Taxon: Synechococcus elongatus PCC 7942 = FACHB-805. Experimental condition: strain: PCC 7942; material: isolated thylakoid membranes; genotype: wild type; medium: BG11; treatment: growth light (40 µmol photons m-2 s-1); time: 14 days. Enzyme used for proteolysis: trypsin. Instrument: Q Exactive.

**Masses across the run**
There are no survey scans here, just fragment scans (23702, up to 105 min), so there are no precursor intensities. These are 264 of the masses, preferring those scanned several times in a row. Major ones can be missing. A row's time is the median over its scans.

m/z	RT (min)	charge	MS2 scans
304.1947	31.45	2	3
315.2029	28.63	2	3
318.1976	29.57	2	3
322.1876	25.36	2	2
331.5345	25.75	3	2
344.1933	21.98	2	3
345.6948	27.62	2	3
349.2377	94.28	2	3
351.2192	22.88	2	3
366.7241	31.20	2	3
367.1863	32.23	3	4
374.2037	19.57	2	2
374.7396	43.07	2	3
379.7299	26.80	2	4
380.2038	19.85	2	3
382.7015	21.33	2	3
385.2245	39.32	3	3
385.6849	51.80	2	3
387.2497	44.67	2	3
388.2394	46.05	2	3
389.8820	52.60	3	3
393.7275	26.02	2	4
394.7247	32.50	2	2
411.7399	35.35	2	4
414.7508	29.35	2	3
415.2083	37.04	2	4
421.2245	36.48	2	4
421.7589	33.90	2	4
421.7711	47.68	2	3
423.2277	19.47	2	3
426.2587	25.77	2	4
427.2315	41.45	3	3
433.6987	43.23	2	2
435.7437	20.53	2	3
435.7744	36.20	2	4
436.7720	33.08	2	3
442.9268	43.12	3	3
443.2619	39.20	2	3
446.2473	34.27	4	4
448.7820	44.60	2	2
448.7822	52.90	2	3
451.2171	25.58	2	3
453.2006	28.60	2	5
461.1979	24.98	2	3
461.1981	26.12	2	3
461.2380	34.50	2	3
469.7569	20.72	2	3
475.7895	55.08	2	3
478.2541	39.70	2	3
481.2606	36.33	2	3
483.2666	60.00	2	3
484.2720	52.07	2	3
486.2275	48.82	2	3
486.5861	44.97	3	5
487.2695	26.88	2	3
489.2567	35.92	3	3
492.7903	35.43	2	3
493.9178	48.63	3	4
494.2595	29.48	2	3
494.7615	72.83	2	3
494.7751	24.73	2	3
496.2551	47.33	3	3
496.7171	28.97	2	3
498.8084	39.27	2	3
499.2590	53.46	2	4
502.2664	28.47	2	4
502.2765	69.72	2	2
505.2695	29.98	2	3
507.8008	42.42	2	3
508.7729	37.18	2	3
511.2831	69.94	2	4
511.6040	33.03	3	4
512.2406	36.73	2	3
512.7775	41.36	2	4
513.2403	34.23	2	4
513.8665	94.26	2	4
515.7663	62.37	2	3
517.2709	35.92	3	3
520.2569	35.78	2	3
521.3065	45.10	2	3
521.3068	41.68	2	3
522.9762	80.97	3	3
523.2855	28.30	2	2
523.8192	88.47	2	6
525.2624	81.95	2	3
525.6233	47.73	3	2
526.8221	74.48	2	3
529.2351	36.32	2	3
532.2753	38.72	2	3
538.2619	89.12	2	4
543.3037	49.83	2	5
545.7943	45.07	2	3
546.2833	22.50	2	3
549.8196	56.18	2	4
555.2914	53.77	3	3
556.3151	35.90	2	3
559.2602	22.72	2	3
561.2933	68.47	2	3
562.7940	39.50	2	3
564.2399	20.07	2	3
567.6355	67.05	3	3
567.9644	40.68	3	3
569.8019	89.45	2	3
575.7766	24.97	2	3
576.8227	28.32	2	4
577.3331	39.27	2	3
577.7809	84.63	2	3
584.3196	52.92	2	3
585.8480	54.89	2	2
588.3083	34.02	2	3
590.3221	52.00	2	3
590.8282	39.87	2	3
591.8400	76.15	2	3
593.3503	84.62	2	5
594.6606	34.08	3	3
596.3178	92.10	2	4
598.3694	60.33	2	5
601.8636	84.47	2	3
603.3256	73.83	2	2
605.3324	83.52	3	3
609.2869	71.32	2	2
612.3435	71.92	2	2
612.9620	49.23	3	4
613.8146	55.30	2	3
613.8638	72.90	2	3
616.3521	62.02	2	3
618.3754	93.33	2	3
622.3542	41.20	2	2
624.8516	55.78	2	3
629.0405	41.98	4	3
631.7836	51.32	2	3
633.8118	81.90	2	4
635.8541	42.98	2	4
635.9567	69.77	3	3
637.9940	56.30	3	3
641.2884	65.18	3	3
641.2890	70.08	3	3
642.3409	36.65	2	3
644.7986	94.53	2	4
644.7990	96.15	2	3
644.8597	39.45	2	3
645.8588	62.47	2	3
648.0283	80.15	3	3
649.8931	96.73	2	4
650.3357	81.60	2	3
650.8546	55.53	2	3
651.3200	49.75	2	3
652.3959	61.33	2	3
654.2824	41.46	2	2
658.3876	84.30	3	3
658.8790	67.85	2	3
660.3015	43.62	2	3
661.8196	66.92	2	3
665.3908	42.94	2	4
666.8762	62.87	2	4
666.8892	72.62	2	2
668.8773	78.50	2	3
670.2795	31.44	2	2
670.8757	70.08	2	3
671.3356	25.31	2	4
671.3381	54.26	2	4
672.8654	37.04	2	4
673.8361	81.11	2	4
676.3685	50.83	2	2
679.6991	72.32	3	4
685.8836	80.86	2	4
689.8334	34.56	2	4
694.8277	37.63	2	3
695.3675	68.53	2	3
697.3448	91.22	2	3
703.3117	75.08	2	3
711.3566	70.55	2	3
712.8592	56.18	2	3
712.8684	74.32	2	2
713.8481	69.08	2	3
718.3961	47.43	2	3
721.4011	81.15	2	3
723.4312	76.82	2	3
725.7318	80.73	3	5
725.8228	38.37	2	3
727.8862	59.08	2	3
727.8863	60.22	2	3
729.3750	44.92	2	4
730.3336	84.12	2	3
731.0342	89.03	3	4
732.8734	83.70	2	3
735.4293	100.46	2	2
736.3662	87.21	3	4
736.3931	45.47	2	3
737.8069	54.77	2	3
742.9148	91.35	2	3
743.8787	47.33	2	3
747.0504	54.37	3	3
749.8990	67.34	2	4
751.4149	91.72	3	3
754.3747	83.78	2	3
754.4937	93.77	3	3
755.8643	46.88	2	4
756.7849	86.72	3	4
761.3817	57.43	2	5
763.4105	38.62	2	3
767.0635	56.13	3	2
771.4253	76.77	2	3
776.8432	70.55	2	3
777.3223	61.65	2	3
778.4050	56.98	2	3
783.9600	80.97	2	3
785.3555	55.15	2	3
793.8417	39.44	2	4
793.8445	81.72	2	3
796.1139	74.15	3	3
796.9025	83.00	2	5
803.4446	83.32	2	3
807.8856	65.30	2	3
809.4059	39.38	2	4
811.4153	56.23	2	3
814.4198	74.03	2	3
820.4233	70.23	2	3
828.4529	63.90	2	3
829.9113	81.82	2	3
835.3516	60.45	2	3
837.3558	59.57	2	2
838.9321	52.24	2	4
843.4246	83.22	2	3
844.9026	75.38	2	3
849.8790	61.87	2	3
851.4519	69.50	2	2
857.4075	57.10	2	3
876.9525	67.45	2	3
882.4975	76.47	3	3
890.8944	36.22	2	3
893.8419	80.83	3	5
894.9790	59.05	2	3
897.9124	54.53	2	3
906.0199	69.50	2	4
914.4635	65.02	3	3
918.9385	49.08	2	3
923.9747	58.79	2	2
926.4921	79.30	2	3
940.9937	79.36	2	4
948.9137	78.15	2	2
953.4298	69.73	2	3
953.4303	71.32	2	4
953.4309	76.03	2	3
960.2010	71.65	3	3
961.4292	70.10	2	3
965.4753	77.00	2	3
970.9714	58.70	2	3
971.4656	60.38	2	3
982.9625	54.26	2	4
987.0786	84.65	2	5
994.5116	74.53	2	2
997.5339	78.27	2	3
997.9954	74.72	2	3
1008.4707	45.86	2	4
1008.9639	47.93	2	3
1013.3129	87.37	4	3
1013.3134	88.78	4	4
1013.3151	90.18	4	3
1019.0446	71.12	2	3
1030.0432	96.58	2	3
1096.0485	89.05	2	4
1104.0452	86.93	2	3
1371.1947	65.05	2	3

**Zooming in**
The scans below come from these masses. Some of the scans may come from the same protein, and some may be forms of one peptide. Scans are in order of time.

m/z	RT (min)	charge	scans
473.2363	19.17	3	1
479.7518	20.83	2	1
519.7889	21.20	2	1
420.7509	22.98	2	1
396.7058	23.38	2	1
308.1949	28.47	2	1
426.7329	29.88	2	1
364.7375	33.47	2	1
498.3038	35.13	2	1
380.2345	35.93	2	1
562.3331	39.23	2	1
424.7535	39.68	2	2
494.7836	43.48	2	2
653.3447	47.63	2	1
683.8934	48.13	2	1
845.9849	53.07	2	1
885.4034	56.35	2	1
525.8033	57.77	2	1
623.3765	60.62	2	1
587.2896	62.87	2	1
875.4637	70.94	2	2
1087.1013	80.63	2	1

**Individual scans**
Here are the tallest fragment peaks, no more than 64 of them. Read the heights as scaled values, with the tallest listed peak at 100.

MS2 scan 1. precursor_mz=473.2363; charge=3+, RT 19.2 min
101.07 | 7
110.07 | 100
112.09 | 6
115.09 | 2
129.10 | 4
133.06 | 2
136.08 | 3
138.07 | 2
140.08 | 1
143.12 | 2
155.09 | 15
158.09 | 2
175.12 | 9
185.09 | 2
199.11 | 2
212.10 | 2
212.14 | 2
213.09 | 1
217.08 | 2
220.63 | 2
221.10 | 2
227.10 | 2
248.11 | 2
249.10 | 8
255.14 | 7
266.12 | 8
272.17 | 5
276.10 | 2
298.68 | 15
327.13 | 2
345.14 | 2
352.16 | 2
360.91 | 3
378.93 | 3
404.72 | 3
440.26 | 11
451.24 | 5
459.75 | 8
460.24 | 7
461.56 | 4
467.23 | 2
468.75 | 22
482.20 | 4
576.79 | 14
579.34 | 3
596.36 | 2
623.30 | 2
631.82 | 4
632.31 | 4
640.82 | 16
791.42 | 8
Peptide matches:
1. HQTDQPDRPAPR, 99%
Ions assigned: y1 (175.12); y2 (272.17); y4 (440.26); y4 2+ (220.63); y5 (596.36); y5 2+ (298.68); y7 2+ (404.72); y8 2+ (468.75); y10 2+ (576.79); y11 2+ (640.82); b2 (266.12); b4 (482.20); y1-NH3 (158.09); y2-NH3 (255.14); y5-NH3 (579.34); y7-NH3 (791.42); y8-H2O 2+ (459.75); y8-NH3 2+ (460.24); y11-H2O 2+ (631.82); y11-NH3 2+ (632.31); b2-H2O (248.11); b2-NH3 (249.10); parent-H2O 3+ (467.23); internal-PD-CO (185.09); internal-PD (213.09); internal-TD (217.08); internal-QTD-H2O (327.13); internal-QTD (345.14); imm(Q) (101.07); imm(H) (110.07); imm(R-NH3) (112.09)

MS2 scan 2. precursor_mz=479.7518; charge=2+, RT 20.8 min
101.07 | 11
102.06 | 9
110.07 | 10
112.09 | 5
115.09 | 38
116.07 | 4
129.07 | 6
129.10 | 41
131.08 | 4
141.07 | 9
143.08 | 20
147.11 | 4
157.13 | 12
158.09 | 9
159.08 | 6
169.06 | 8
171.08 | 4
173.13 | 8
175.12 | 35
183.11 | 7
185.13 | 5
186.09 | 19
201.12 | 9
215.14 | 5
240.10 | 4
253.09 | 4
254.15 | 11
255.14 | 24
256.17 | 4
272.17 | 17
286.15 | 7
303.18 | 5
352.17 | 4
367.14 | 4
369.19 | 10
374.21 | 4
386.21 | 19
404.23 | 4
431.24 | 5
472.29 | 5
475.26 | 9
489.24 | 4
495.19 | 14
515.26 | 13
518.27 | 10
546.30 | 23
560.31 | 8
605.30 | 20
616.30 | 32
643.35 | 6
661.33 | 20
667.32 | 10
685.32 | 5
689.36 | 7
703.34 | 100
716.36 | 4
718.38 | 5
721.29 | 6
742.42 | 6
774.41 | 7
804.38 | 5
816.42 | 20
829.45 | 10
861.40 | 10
Peptide matches:
1. AAISTENPR, 99%
Ions assigned: y1 (175.12); y2 (272.17); y3 (386.21); y4 (515.26); y5 (616.30); y6 (703.34); y6 2+ (352.17); y7 (816.42); b2 (143.08); b3 (256.17); y1-NH3 (158.09); y2-NH3 (255.14); y3-NH3 (369.19); y6-H2O (685.32); a2 (115.09); internal-AI-CO (157.13); internal-IS-CO (173.13); internal-IS-H2O (183.11); internal-AI (185.13); internal-IS (201.12); imm(E) (102.06); imm(R-NH3) (112.09)

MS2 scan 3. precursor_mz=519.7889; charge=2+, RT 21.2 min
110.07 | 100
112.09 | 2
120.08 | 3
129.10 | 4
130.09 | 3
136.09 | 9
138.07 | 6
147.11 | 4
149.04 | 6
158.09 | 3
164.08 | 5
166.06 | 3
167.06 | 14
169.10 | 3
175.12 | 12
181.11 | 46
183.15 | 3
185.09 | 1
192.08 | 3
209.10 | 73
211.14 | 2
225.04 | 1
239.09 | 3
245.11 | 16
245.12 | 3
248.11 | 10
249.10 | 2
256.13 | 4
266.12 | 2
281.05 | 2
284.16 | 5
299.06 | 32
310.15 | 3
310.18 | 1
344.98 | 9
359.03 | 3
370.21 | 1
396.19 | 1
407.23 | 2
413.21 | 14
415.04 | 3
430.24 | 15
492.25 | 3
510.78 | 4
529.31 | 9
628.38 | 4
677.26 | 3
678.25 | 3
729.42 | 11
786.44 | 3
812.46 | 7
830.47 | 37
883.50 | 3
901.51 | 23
Peptide matches:
1. HATTVVPASR, 99%
Ions assigned: y1 (175.12); y4 (430.24); y5 (529.31); y6 (628.38); y7 (729.42); y8 (830.47); y9 (901.51); b2 (209.10); b3 (310.15); y1-NH3 (158.09); y2-NH3 (245.12); y4-NH3 (413.21); y8-H2O (812.46); y8-NH3 2+ (407.23); y9-H2O (883.50); b5-H2O (492.25); a2 (181.11); parent-H2O 2+ (510.78); internal-PA (169.10); internal-PAS (256.13); imm(H) (110.07); imm(R-NH3) (112.09)

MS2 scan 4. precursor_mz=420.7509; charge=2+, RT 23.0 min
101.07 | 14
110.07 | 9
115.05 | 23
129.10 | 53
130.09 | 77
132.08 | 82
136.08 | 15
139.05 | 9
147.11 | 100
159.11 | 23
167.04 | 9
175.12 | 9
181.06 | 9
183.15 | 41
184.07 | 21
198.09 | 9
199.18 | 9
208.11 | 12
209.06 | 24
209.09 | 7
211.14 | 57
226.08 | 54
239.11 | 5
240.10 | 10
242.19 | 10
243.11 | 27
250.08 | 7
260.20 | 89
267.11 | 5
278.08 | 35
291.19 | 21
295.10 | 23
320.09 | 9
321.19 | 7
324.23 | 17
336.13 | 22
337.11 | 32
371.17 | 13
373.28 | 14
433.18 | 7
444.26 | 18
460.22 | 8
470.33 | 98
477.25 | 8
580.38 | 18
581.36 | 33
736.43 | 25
Peptide matches:
1. NQQPIIK, 99%
Ions assigned: y1 (147.11); y2 (260.20); y3 (373.28); y4 (470.33); b2 (243.11); b3 (371.17); y1-H2O (129.10); y1-NH3 (130.09); y2-H2O (242.19); y5-NH3 (581.36); y5-NH3 2+ (291.19); b2-NH3 (226.08); internal-PI-CO (183.15); internal-PI (211.14); internal-PII (324.23); imm(Q) (101.07)

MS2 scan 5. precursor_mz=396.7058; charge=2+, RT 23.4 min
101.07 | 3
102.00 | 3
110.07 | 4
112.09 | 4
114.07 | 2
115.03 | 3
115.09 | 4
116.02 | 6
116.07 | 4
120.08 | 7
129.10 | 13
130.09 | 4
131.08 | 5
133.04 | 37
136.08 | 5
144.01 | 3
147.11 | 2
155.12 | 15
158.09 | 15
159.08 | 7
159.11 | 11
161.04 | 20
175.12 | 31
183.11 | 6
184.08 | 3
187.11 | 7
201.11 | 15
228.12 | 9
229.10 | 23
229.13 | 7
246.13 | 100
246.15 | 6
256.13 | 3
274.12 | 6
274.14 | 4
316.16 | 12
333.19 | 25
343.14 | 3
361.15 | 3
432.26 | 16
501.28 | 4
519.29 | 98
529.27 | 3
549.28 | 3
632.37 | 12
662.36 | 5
Peptide matches:
1. C[Carbamidomethyl]LSVSAR, 99%
Ions assigned: y1 (175.12); y2 (246.15); y3 (333.19); y4 (432.26); y5 (519.29); y6 (632.37); b2 (274.12); b3 (361.15); y1-NH3 (158.09); y2-NH3 (229.13); y3-NH3 (316.16); y5-H2O (501.28); b3-H2O (343.14); a1 (133.04); a2 (246.13); internal-SA-CO (131.08); internal-SA (159.08); internal-SV-CO (159.11); internal-SV (187.11); internal-SVS-H2O (256.13); internal-SVS (274.14); imm(R-NH3) (112.09)

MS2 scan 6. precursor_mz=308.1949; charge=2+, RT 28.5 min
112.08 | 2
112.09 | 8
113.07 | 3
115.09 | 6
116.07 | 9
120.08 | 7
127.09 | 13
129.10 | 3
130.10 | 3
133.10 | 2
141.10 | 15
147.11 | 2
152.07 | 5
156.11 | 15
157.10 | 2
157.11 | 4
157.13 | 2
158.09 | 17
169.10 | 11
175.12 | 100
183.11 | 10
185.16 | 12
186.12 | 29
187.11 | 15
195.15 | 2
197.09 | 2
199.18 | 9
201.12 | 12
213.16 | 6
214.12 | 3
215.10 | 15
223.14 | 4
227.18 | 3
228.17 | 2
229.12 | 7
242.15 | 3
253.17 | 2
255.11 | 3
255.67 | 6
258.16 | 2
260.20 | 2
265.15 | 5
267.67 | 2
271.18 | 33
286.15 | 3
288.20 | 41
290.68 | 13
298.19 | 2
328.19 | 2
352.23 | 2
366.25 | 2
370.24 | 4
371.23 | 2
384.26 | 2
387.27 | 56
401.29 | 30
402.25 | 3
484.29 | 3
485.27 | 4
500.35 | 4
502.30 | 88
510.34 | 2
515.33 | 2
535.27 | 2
Peptide matches: none found

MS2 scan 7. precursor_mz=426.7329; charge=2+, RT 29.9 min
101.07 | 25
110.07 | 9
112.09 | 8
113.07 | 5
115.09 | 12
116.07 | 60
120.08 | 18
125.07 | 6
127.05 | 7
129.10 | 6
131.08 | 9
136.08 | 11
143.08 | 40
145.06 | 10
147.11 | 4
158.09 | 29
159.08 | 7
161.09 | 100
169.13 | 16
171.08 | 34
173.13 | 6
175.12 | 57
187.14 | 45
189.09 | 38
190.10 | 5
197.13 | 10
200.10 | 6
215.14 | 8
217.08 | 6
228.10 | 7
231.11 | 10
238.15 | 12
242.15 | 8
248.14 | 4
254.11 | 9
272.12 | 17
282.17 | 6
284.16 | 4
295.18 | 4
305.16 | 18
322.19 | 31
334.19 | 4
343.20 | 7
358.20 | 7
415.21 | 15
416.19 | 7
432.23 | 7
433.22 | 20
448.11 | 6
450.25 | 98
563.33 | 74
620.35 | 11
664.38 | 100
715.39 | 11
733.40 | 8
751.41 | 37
Peptide matches:
1. TSTIQFR, 99%
Ions assigned: y1 (175.12); y2 (322.19); y3 (450.25); y4 (563.33); y4 2+ (282.17); y5 (664.38); y6 (751.41); b2 (189.09); y1-NH3 (158.09); y2-NH3 (305.16); y3-H2O (432.23); y3-NH3 (433.22); y6-H2O (733.40); b2-H2O (171.08); b3-H2O (272.12); a2 (161.09); internal-TI-CO (187.14); internal-TI-H2O (197.13); internal-TI (215.14); internal-IQ (242.15); internal-TIQ (343.20); imm(Q) (101.07); imm(R-NH3) (112.09); imm(F) (120.08)

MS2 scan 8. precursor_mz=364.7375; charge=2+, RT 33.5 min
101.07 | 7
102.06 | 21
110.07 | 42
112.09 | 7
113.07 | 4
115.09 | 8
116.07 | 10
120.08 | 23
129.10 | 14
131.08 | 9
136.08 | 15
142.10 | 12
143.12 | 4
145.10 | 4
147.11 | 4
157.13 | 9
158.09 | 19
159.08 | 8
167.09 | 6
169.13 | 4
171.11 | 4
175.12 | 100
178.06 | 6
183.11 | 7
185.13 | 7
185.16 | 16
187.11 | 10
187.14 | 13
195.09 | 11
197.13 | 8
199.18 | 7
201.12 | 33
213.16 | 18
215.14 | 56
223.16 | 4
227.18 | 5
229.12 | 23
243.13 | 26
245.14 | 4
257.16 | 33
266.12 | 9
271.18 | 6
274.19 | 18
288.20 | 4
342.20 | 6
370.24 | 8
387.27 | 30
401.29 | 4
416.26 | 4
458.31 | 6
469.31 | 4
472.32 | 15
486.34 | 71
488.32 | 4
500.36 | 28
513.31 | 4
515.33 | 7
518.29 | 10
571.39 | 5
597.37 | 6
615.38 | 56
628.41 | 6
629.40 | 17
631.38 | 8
Peptide matches: no peptide assigned

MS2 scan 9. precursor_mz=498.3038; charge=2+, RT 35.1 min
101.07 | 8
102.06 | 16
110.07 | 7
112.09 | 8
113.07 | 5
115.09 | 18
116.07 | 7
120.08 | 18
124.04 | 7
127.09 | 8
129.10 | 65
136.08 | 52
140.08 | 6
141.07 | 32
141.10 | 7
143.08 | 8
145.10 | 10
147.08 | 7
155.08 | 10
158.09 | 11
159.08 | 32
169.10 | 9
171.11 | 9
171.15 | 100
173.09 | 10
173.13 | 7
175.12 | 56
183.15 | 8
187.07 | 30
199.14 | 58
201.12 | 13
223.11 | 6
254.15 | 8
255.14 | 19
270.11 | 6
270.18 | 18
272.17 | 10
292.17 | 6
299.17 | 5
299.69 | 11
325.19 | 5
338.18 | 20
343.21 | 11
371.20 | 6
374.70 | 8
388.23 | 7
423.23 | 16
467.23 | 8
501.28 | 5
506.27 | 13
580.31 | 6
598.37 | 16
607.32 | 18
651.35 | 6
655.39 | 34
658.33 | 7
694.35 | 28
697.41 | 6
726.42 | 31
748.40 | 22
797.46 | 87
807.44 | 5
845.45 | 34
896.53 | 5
Peptide matches:
1. VVAAGPINVR, 99%
Ions assigned: y1 (175.12); y3 (388.23); y5 (598.37); y5 2+ (299.69); y6 (655.39); y7 (726.42); y8 (797.46); y9 (896.53); b2 (199.14); b3 (270.18); y1-NH3 (158.09); y3-NH3 (371.20); a2 (171.15); internal-VAAG (299.17); internal-PIN (325.19); imm(R-NH3) (112.09)

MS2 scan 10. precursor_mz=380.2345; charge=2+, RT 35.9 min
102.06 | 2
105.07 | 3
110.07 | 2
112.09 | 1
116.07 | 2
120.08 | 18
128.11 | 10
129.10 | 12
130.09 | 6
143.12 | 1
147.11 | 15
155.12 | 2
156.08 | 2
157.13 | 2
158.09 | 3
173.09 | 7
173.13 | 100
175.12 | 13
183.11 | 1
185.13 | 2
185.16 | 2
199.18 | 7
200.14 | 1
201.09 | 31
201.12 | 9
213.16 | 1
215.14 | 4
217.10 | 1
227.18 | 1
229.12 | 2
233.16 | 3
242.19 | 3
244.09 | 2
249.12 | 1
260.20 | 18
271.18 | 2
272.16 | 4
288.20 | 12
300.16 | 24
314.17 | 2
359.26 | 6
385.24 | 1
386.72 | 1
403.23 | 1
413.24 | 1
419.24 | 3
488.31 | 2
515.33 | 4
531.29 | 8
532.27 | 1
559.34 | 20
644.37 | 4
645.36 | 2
Peptide matches:
1. SIAEVLK, 95%
Ions assigned: y1 (147.11); y2 (260.20); y3 (359.26); y4 (488.31); y5 (559.34); b2 (201.12); b3 (272.16); y1-H2O (129.10); y1-NH3 (130.09); y2-H2O (242.19); b2-H2O (183.11); a2 (173.13); internal-IA-CO (157.13); internal-AE-CO (173.09); internal-IA (185.13); internal-VL-CO (185.16); internal-AE (201.09); internal-VL (213.16); internal-EV (229.12); internal-AEV (300.16); internal-IAE (314.17); internal-IAEV (413.24); imm(E) (102.06)

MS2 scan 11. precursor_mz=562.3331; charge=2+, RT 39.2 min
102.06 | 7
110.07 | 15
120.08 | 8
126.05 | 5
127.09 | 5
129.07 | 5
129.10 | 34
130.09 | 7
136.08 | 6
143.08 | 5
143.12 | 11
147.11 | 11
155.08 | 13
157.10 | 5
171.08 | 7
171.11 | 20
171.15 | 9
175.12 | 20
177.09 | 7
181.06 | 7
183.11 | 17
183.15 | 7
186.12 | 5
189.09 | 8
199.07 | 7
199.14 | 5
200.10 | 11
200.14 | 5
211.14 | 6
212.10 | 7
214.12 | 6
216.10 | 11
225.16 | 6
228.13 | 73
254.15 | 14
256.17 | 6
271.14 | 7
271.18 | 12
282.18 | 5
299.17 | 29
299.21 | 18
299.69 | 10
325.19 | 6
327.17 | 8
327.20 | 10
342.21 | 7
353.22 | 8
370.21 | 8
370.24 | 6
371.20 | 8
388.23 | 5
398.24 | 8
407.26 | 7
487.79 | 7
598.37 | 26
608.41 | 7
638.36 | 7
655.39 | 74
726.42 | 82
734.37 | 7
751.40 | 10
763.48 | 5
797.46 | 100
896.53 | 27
Compared with scan 9, this peptide measures about 128.06 Da heavier. Shared peaks include scan 9's y1, y3, y5, y6, y7, y8 and y9. Shifted by that mass: that scan's b2 to 327.20 (b4 here), b3 to 398.24 (b5 here).
Peptide matches:
1. AGVVAAGPINVR, 99%
Ions assigned: y1 (175.12); y3 (388.23); y5 (598.37); y6 (655.39); y7 (726.42); y8 (797.46); y9 (896.53); b2 (129.07); b3 (228.13); b4 (327.20); b5 (398.24); y3-NH3 (371.20); y6-NH3 (638.36); a3 (200.14); a4 (299.21); a5 (370.24); internal-GP-CO (127.09); internal-GV-CO (129.10); internal-AA (143.08); internal-VA-CO (143.12); internal-GP (155.08); internal-GV (157.10); internal-VA (171.11); internal-VV-CO (171.15); internal-PI-CO (183.15); internal-NV-CO (186.12); internal-VV (199.14); internal-AAG (200.10); internal-PI (211.14); internal-NV (214.12); internal-GVV (256.17); internal-VAAG (299.17); internal-PIN (325.19)

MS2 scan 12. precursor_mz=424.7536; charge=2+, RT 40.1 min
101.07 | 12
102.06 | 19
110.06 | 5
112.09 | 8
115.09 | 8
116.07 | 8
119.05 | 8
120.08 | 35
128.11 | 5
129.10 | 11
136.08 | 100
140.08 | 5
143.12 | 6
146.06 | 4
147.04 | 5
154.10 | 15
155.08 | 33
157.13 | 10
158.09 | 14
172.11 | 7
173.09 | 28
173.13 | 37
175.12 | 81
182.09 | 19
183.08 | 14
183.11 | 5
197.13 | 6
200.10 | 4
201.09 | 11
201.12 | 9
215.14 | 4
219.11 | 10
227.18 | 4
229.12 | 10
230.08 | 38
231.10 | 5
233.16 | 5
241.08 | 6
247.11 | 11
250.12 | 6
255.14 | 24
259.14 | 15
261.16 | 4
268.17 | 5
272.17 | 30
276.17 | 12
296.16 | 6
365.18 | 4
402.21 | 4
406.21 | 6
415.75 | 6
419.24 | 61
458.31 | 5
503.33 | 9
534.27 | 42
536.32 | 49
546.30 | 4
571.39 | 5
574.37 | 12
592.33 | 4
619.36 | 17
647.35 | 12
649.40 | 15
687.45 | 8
Peptide matches:
1. QAILFTR, 55%
Ions assigned: y1 (175.12); y2 (276.17); y4 (536.32); y5 (649.40); b2 (200.10); y1-NH3 (158.09); y2-NH3 (259.14); y3-NH3 (406.21); b2-H2O (182.09); b2-NH3 (183.08); b3-NH3 (296.16); a1 (101.07); a2 (172.11); parent-H2O 2+ (415.75); imm(R-NH3) (112.09); imm(F) (120.08)

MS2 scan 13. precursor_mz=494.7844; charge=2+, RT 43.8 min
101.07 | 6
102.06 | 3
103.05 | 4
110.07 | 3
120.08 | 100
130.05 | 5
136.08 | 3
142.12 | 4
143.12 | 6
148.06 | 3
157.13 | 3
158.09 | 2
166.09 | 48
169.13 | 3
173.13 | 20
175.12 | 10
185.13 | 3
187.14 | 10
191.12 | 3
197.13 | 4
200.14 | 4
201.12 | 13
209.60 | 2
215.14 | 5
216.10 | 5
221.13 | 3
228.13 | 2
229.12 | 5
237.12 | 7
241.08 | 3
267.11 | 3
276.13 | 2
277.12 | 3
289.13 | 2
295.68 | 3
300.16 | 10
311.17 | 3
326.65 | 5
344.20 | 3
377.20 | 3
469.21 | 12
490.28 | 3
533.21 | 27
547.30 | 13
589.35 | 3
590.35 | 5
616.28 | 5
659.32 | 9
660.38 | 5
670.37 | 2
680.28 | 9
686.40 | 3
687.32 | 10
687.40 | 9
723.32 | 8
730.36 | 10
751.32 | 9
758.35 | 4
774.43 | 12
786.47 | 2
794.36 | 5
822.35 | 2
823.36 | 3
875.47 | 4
Peptide matches:
1. LTNLGLAMR, 99%
Ions assigned: y1 (175.12); y3 (377.20); y4 (490.28); y5 (547.30); y6 (660.38); y7 (774.43); y8 (875.47); b2 (215.14); y1-NH3 (158.09); y2-NH3 (289.13); b2-H2O (197.13); b3-H2O (311.17); a2 (187.14)

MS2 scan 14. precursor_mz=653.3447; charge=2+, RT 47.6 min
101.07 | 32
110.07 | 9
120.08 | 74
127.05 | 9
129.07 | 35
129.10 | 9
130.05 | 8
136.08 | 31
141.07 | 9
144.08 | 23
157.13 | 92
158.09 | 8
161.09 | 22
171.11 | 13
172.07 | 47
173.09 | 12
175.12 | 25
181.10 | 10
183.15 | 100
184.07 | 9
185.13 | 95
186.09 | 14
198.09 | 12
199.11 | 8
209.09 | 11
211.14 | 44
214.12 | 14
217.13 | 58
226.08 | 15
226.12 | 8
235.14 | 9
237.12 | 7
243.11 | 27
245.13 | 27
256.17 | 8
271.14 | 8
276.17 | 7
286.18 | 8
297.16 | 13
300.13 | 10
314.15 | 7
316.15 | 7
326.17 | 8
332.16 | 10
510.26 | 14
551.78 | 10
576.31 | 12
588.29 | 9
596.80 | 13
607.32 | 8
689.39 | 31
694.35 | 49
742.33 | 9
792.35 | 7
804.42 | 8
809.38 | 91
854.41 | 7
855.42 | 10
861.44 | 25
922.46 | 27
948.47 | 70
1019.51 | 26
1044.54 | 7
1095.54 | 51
Peptide matches:
1. LPFSGDLTAQTR, 99%
Ions assigned: y1 (175.12); y2 (276.17); y5 (576.31); y6 (689.39); y7 (804.42); y8 (861.44); y9 (948.47); y10 (1095.54); y11 2+ (596.80); b2 (211.14); y1-NH3 (158.09); y11-NH3 2+ (588.29); a2 (183.15); internal-LTA (286.18); internal-PFS (332.16); imm(Q) (101.07); imm(F) (120.08)

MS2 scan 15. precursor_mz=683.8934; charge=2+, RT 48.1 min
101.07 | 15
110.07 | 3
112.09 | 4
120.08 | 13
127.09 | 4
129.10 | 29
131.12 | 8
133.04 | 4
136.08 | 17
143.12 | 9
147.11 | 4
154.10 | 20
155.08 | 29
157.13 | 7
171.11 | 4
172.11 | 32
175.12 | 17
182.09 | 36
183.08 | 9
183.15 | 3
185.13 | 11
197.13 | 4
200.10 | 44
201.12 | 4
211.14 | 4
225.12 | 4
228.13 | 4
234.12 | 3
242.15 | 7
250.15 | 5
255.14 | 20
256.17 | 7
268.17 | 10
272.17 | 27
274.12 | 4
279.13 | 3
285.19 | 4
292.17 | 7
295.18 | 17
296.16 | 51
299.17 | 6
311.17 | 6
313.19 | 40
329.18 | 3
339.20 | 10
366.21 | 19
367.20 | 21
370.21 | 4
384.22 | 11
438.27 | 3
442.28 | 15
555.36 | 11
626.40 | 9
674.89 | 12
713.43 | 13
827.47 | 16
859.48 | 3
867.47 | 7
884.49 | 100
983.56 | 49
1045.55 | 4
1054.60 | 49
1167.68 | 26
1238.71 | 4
Peptide matches:
1. QALAVGNSALGLPR, 99%
Ions assigned: y1 (175.12); y2 (272.17); y4 (442.28); y5 (555.36); y6 (626.40); y7 (713.43); y8 (827.47); y9 (884.49); y10 (983.56); y11 (1054.60); y12 (1167.68); y13 (1238.71); b2 (200.10); b3 (313.19); b4 (384.22); y2-NH3 (255.14); y9-NH3 (867.47); b2-H2O (182.09); b2-NH3 (183.08); b3-H2O (295.18); b3-NH3 (296.16); b4-H2O (366.21); b4-NH3 (367.20); a1 (101.07); a2 (172.11); a3 (285.19); parent-H2O 2+ (674.89); internal-AV-CO (143.12); internal-AL-CO (157.13); internal-AV (171.11); internal-LP-CO (183.15); internal-AL (185.13); internal-LP (211.14); internal-AVG (228.13); internal-ALG (242.15); internal-ALA (256.17); internal-GLP (268.17); internal-SALG (329.18); imm(R-NH3) (112.09)

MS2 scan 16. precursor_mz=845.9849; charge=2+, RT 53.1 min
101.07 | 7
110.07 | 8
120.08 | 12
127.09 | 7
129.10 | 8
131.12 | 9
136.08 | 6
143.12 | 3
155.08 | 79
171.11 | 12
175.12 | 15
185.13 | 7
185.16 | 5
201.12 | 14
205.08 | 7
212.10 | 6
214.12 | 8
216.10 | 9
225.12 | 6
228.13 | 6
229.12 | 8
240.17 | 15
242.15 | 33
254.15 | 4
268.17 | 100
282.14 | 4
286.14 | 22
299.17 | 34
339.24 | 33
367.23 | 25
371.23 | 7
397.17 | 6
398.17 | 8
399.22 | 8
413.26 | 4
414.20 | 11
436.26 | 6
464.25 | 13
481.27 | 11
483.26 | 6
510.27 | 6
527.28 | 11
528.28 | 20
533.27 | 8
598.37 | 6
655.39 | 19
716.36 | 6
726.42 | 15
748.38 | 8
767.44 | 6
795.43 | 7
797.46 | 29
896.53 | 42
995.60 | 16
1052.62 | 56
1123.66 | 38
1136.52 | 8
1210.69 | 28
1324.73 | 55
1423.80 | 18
Relative to scan 11, the neutral mass is about 567.30 Da heavier. The peaks in common include that scan's y1, y5, y6, y7, y8 and y9. Shifted by that mass: that scan's b3 to 795.43 (b9 here).
Peptide matches:
1. PGLVNSAGVVAAGPINVR, 99%
Ions assigned: y1 (175.12); y5 (598.37); y6 (655.39); y7 (726.42); y8 (797.46); y9 (896.53); y10 (995.60); y11 (1052.62); y12 (1123.66); y13 (1210.69); y14 (1324.73); y15 (1423.80); b2 (155.08); b3 (268.17); b4 (367.23); b5 (481.27); b9 (795.43); b5-NH3 (464.25); a2 (127.09); a3 (240.17); a4 (339.24); a9 (767.44); internal-GL-CO (143.12); internal-GL (171.11); internal-VN (214.12); internal-SAG (216.10); internal-IN (228.13); internal-VAA (242.15); internal-VAAG (299.17)

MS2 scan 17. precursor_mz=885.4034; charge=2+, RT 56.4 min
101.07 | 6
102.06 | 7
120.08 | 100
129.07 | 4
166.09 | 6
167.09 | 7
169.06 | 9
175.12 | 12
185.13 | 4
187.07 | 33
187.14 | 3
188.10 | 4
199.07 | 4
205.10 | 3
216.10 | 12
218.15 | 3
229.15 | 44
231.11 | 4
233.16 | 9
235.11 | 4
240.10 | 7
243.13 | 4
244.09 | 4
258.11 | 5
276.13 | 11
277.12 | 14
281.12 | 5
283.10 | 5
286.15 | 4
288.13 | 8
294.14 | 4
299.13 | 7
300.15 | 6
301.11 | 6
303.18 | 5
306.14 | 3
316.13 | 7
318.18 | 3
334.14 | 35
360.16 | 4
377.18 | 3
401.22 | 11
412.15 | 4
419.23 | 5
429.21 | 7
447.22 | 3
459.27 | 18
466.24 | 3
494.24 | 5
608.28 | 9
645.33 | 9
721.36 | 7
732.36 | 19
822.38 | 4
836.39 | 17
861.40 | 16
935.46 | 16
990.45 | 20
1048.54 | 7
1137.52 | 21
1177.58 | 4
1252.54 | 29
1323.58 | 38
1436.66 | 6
Peptide matches:
1. EGFIADFEESGEGVQR, 99%
Ions assigned: y1 (175.12); y2 (303.18); y4 (459.27); y6 (645.33); y7 (732.36); y8 (861.40); y9 (990.45); y10 (1137.52); y11 (1252.54); y12 (1323.58); y13 (1436.66); b2 (187.07); b3 (334.14); b4 (447.22); y2-NH3 (286.15); b2-H2O (169.06); b3-H2O (316.13); b4-H2O (429.21); a1 (102.06); a3 (306.14); a4 (419.23); internal-IA (185.13); internal-GF (205.10); internal-GEG (244.09); internal-FE (277.12); internal-IAD (300.15); internal-GFI (318.18); imm(Q) (101.07); imm(F) (120.08)

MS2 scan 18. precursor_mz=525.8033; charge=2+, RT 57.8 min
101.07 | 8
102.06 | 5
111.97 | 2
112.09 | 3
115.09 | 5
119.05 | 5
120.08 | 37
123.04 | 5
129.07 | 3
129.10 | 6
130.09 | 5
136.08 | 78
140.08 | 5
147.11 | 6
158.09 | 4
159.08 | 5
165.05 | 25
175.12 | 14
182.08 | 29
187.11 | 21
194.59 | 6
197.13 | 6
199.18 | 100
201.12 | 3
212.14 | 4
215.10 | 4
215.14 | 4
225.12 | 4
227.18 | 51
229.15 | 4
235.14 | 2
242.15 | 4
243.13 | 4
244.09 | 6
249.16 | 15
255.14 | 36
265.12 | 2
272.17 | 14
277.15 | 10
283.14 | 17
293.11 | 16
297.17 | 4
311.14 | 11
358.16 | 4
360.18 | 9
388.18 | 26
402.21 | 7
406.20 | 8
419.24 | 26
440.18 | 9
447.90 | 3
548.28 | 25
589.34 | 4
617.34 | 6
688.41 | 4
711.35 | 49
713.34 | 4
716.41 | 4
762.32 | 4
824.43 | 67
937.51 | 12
Peptide matches:
1. LLLYEFPR, 99%
Ions assigned: y1 (175.12); y2 (272.17); y3 (419.24); y4 (548.28); y5 (711.35); y6 (824.43); y7 (937.51); b2 (227.18); y1-NH3 (158.09); y2-NH3 (255.14); y3-NH3 (402.21); a2 (199.18); internal-LY-CO (249.16); internal-YE-CO (265.12); internal-LY (277.15); internal-YE (293.11); internal-LYE (406.20); internal-YEF (440.18); imm(E) (102.06); imm(R-NH3) (112.09); imm(F) (120.08); imm(Y) (136.08)

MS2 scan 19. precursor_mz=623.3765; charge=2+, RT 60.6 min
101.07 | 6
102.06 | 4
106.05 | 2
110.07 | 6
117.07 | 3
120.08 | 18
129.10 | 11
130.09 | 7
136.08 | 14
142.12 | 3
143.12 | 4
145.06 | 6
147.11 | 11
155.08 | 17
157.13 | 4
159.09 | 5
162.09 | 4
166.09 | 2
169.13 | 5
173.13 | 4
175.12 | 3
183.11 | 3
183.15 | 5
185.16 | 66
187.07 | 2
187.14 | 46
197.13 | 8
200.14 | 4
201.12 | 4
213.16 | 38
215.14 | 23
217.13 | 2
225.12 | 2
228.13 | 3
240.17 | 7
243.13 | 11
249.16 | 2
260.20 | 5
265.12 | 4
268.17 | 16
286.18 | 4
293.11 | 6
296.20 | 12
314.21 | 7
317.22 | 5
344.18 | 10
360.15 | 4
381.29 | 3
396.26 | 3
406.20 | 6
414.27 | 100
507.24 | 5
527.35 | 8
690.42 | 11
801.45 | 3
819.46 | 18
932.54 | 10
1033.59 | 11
Peptide matches:
1. VLTLEYLPGIK, 99%
Ions assigned: y1 (147.11); y2 (260.20); y3 (317.22); y4 (414.27); y5 (527.35); y6 (690.42); y7 (819.46); y8 (932.54); y9 (1033.59); b2 (213.16); b3 (314.21); y1-H2O (129.10); y1-NH3 (130.09); y4-H2O (396.26); y7-H2O (801.45); b3-H2O (296.20); a2 (185.16); internal-PG (155.08); internal-LT-CO (187.14); internal-LT-H2O (197.13); internal-LT (215.14); internal-LE-H2O (225.12); internal-LE (243.13); internal-EY-CO (265.12); internal-LPG (268.17); internal-EY (293.11); internal-TLE (344.18); internal-LEY (406.20); internal-TLEY (507.24); imm(E) (102.06); imm(Y) (136.08)

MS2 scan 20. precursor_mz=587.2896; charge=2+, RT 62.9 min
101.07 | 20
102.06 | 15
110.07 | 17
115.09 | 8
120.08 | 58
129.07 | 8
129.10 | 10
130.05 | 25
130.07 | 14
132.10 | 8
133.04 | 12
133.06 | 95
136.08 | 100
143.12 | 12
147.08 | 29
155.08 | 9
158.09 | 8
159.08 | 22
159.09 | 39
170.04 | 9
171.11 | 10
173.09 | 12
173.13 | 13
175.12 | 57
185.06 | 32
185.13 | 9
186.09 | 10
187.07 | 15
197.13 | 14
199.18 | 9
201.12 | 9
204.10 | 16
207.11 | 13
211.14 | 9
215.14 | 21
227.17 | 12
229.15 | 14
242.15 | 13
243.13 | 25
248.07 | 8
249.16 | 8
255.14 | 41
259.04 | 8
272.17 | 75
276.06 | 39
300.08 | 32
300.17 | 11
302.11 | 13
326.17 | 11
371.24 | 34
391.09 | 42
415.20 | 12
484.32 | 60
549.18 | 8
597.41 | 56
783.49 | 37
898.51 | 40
Peptide matches:
1. DC[Carbamidomethyl]DWLLVPR, 99%
Ions assigned: y1 (175.12); y2 (272.17); y3 (371.24); y4 (484.32); y5 (597.41); y6 (783.49); y7 (898.51); b2 (276.06); b3 (391.09); y1-NH3 (158.09); y2-NH3 (255.14); a2 (248.07); internal-DWL (415.20); imm(C(cam)) (133.04); imm(W) (159.09)

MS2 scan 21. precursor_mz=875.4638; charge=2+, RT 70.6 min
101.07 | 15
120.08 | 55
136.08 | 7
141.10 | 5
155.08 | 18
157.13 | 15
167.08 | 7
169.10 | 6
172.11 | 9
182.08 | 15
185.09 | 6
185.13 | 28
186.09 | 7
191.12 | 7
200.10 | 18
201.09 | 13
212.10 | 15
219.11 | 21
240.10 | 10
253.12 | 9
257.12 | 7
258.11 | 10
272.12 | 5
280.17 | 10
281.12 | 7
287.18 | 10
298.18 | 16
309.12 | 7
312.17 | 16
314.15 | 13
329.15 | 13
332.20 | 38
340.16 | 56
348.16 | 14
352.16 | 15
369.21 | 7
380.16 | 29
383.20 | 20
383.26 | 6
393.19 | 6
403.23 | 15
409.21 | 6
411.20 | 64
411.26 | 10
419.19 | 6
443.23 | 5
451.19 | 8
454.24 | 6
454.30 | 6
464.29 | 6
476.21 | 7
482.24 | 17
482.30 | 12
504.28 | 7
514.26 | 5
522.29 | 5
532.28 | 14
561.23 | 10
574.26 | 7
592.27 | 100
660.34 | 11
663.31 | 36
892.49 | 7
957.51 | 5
Peptide matches: no reliable match

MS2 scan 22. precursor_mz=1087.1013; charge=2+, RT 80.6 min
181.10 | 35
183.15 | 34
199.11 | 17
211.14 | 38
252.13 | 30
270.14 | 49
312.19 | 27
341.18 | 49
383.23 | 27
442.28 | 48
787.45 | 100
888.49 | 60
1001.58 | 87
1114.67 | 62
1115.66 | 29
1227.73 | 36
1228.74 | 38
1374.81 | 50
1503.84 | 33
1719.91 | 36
Peptide matches:
1. LPTAASEEFLILTPFTPLGR, 99%
Ions assigned: y4 (442.28); y7 (787.45); y8 (888.49); y9 (1001.58); y10 (1114.67); y11 (1227.73); y12 (1374.81); b2 (211.14); b3 (312.19); b4 (383.23); a2 (183.15); internal-PT-H2O (181.10); internal-PT (199.11); internal-PTA-H2O (252.13); internal-PTA (270.14); internal-PTAA (341.18); y11 13C (1228.74)

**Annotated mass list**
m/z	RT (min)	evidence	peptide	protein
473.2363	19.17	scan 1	HQTDQPDRPAPR	Synpcc7942_1783
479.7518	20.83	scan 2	AAISTENPR	Synpcc7942_1783
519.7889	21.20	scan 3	HATTVVPASR	rpsH
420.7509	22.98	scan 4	NQQPIIK	rpsH
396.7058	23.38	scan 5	C[Carbamidomethyl]LSVSAR	Uncharacterized protein (Q31MM8)
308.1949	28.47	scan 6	unlabelled	-
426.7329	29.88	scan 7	TSTIQFR	Uncharacterized protein (Q31MM8)
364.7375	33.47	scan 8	unlabelled	-
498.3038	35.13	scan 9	VVAAGPINVR	Uncharacterized protein (Q31MM8)
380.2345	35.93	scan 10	SIAEVLK	rpsH
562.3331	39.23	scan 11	AGVVAAGPINVR	Uncharacterized protein (Q31MM8)
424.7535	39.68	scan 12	QAILFTR (uncertain)	Synpcc7942_1783, if the peptide is right
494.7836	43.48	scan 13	LTNLGLAMR	Uncharacterized protein (Q31MM8)
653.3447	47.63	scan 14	LPFSGDLTAQTR	Synpcc7942_1783
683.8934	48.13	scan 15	QALAVGNSALGLPR	ABC1 atypical kinase-like domain-containing protein (Q31PX1)
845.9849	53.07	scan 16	PGLVNSAGVVAAGPINVR	Uncharacterized protein (Q31MM8)
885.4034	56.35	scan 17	EGFIADFEESGEGVQR	rpsH
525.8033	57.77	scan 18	LLLYEFPR	Synpcc7942_1783
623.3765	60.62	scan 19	VLTLEYLPGIK	ABC1 atypical kinase-like domain-containing protein (Q31PX1)
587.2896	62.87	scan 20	DC[Carbamidomethyl]DWLLVPR	ABC1 atypical kinase-like domain-containing protein (Q31PX1)
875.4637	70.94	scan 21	unlabelled	-
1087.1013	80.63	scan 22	LPTAASEEFLILTPFTPLGR	Synpcc7942_1783

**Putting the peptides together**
- Scans 1, 2, 14, 18 and 22: 5 peptides of UPF0182 protein Synpcc7942_1783 (Synpcc7942_1783, Q31MA6). These scans cover residues 73-84, 536-544, 603-614, 791-810 and 829-836 of its 955 residues. Scan 12 may belong here too.
- Scans 3, 4, 10 and 17: 4 peptides of Small ribosomal subunit protein uS8 (rpsH, Q31L20). These scans cover residues 22-31, 35-41, 43-58 and 70-76 of its 133 residues.
- Scans 5, 7, 9, 11, 13 and 16: 6 peptides of Uncharacterized protein (Synpcc7942_1661, Q31MM8). These scans cover residues 98-113, 129-146 and 160-166 of its 187 residues.
- Scans 15, 19 and 20: 3 peptides of ABC1 atypical kinase-like domain-containing protein (Synpcc7942_0868, Q31PX1). These scans cover residues 246-254, 264-274 and 474-487 of its 582 residues.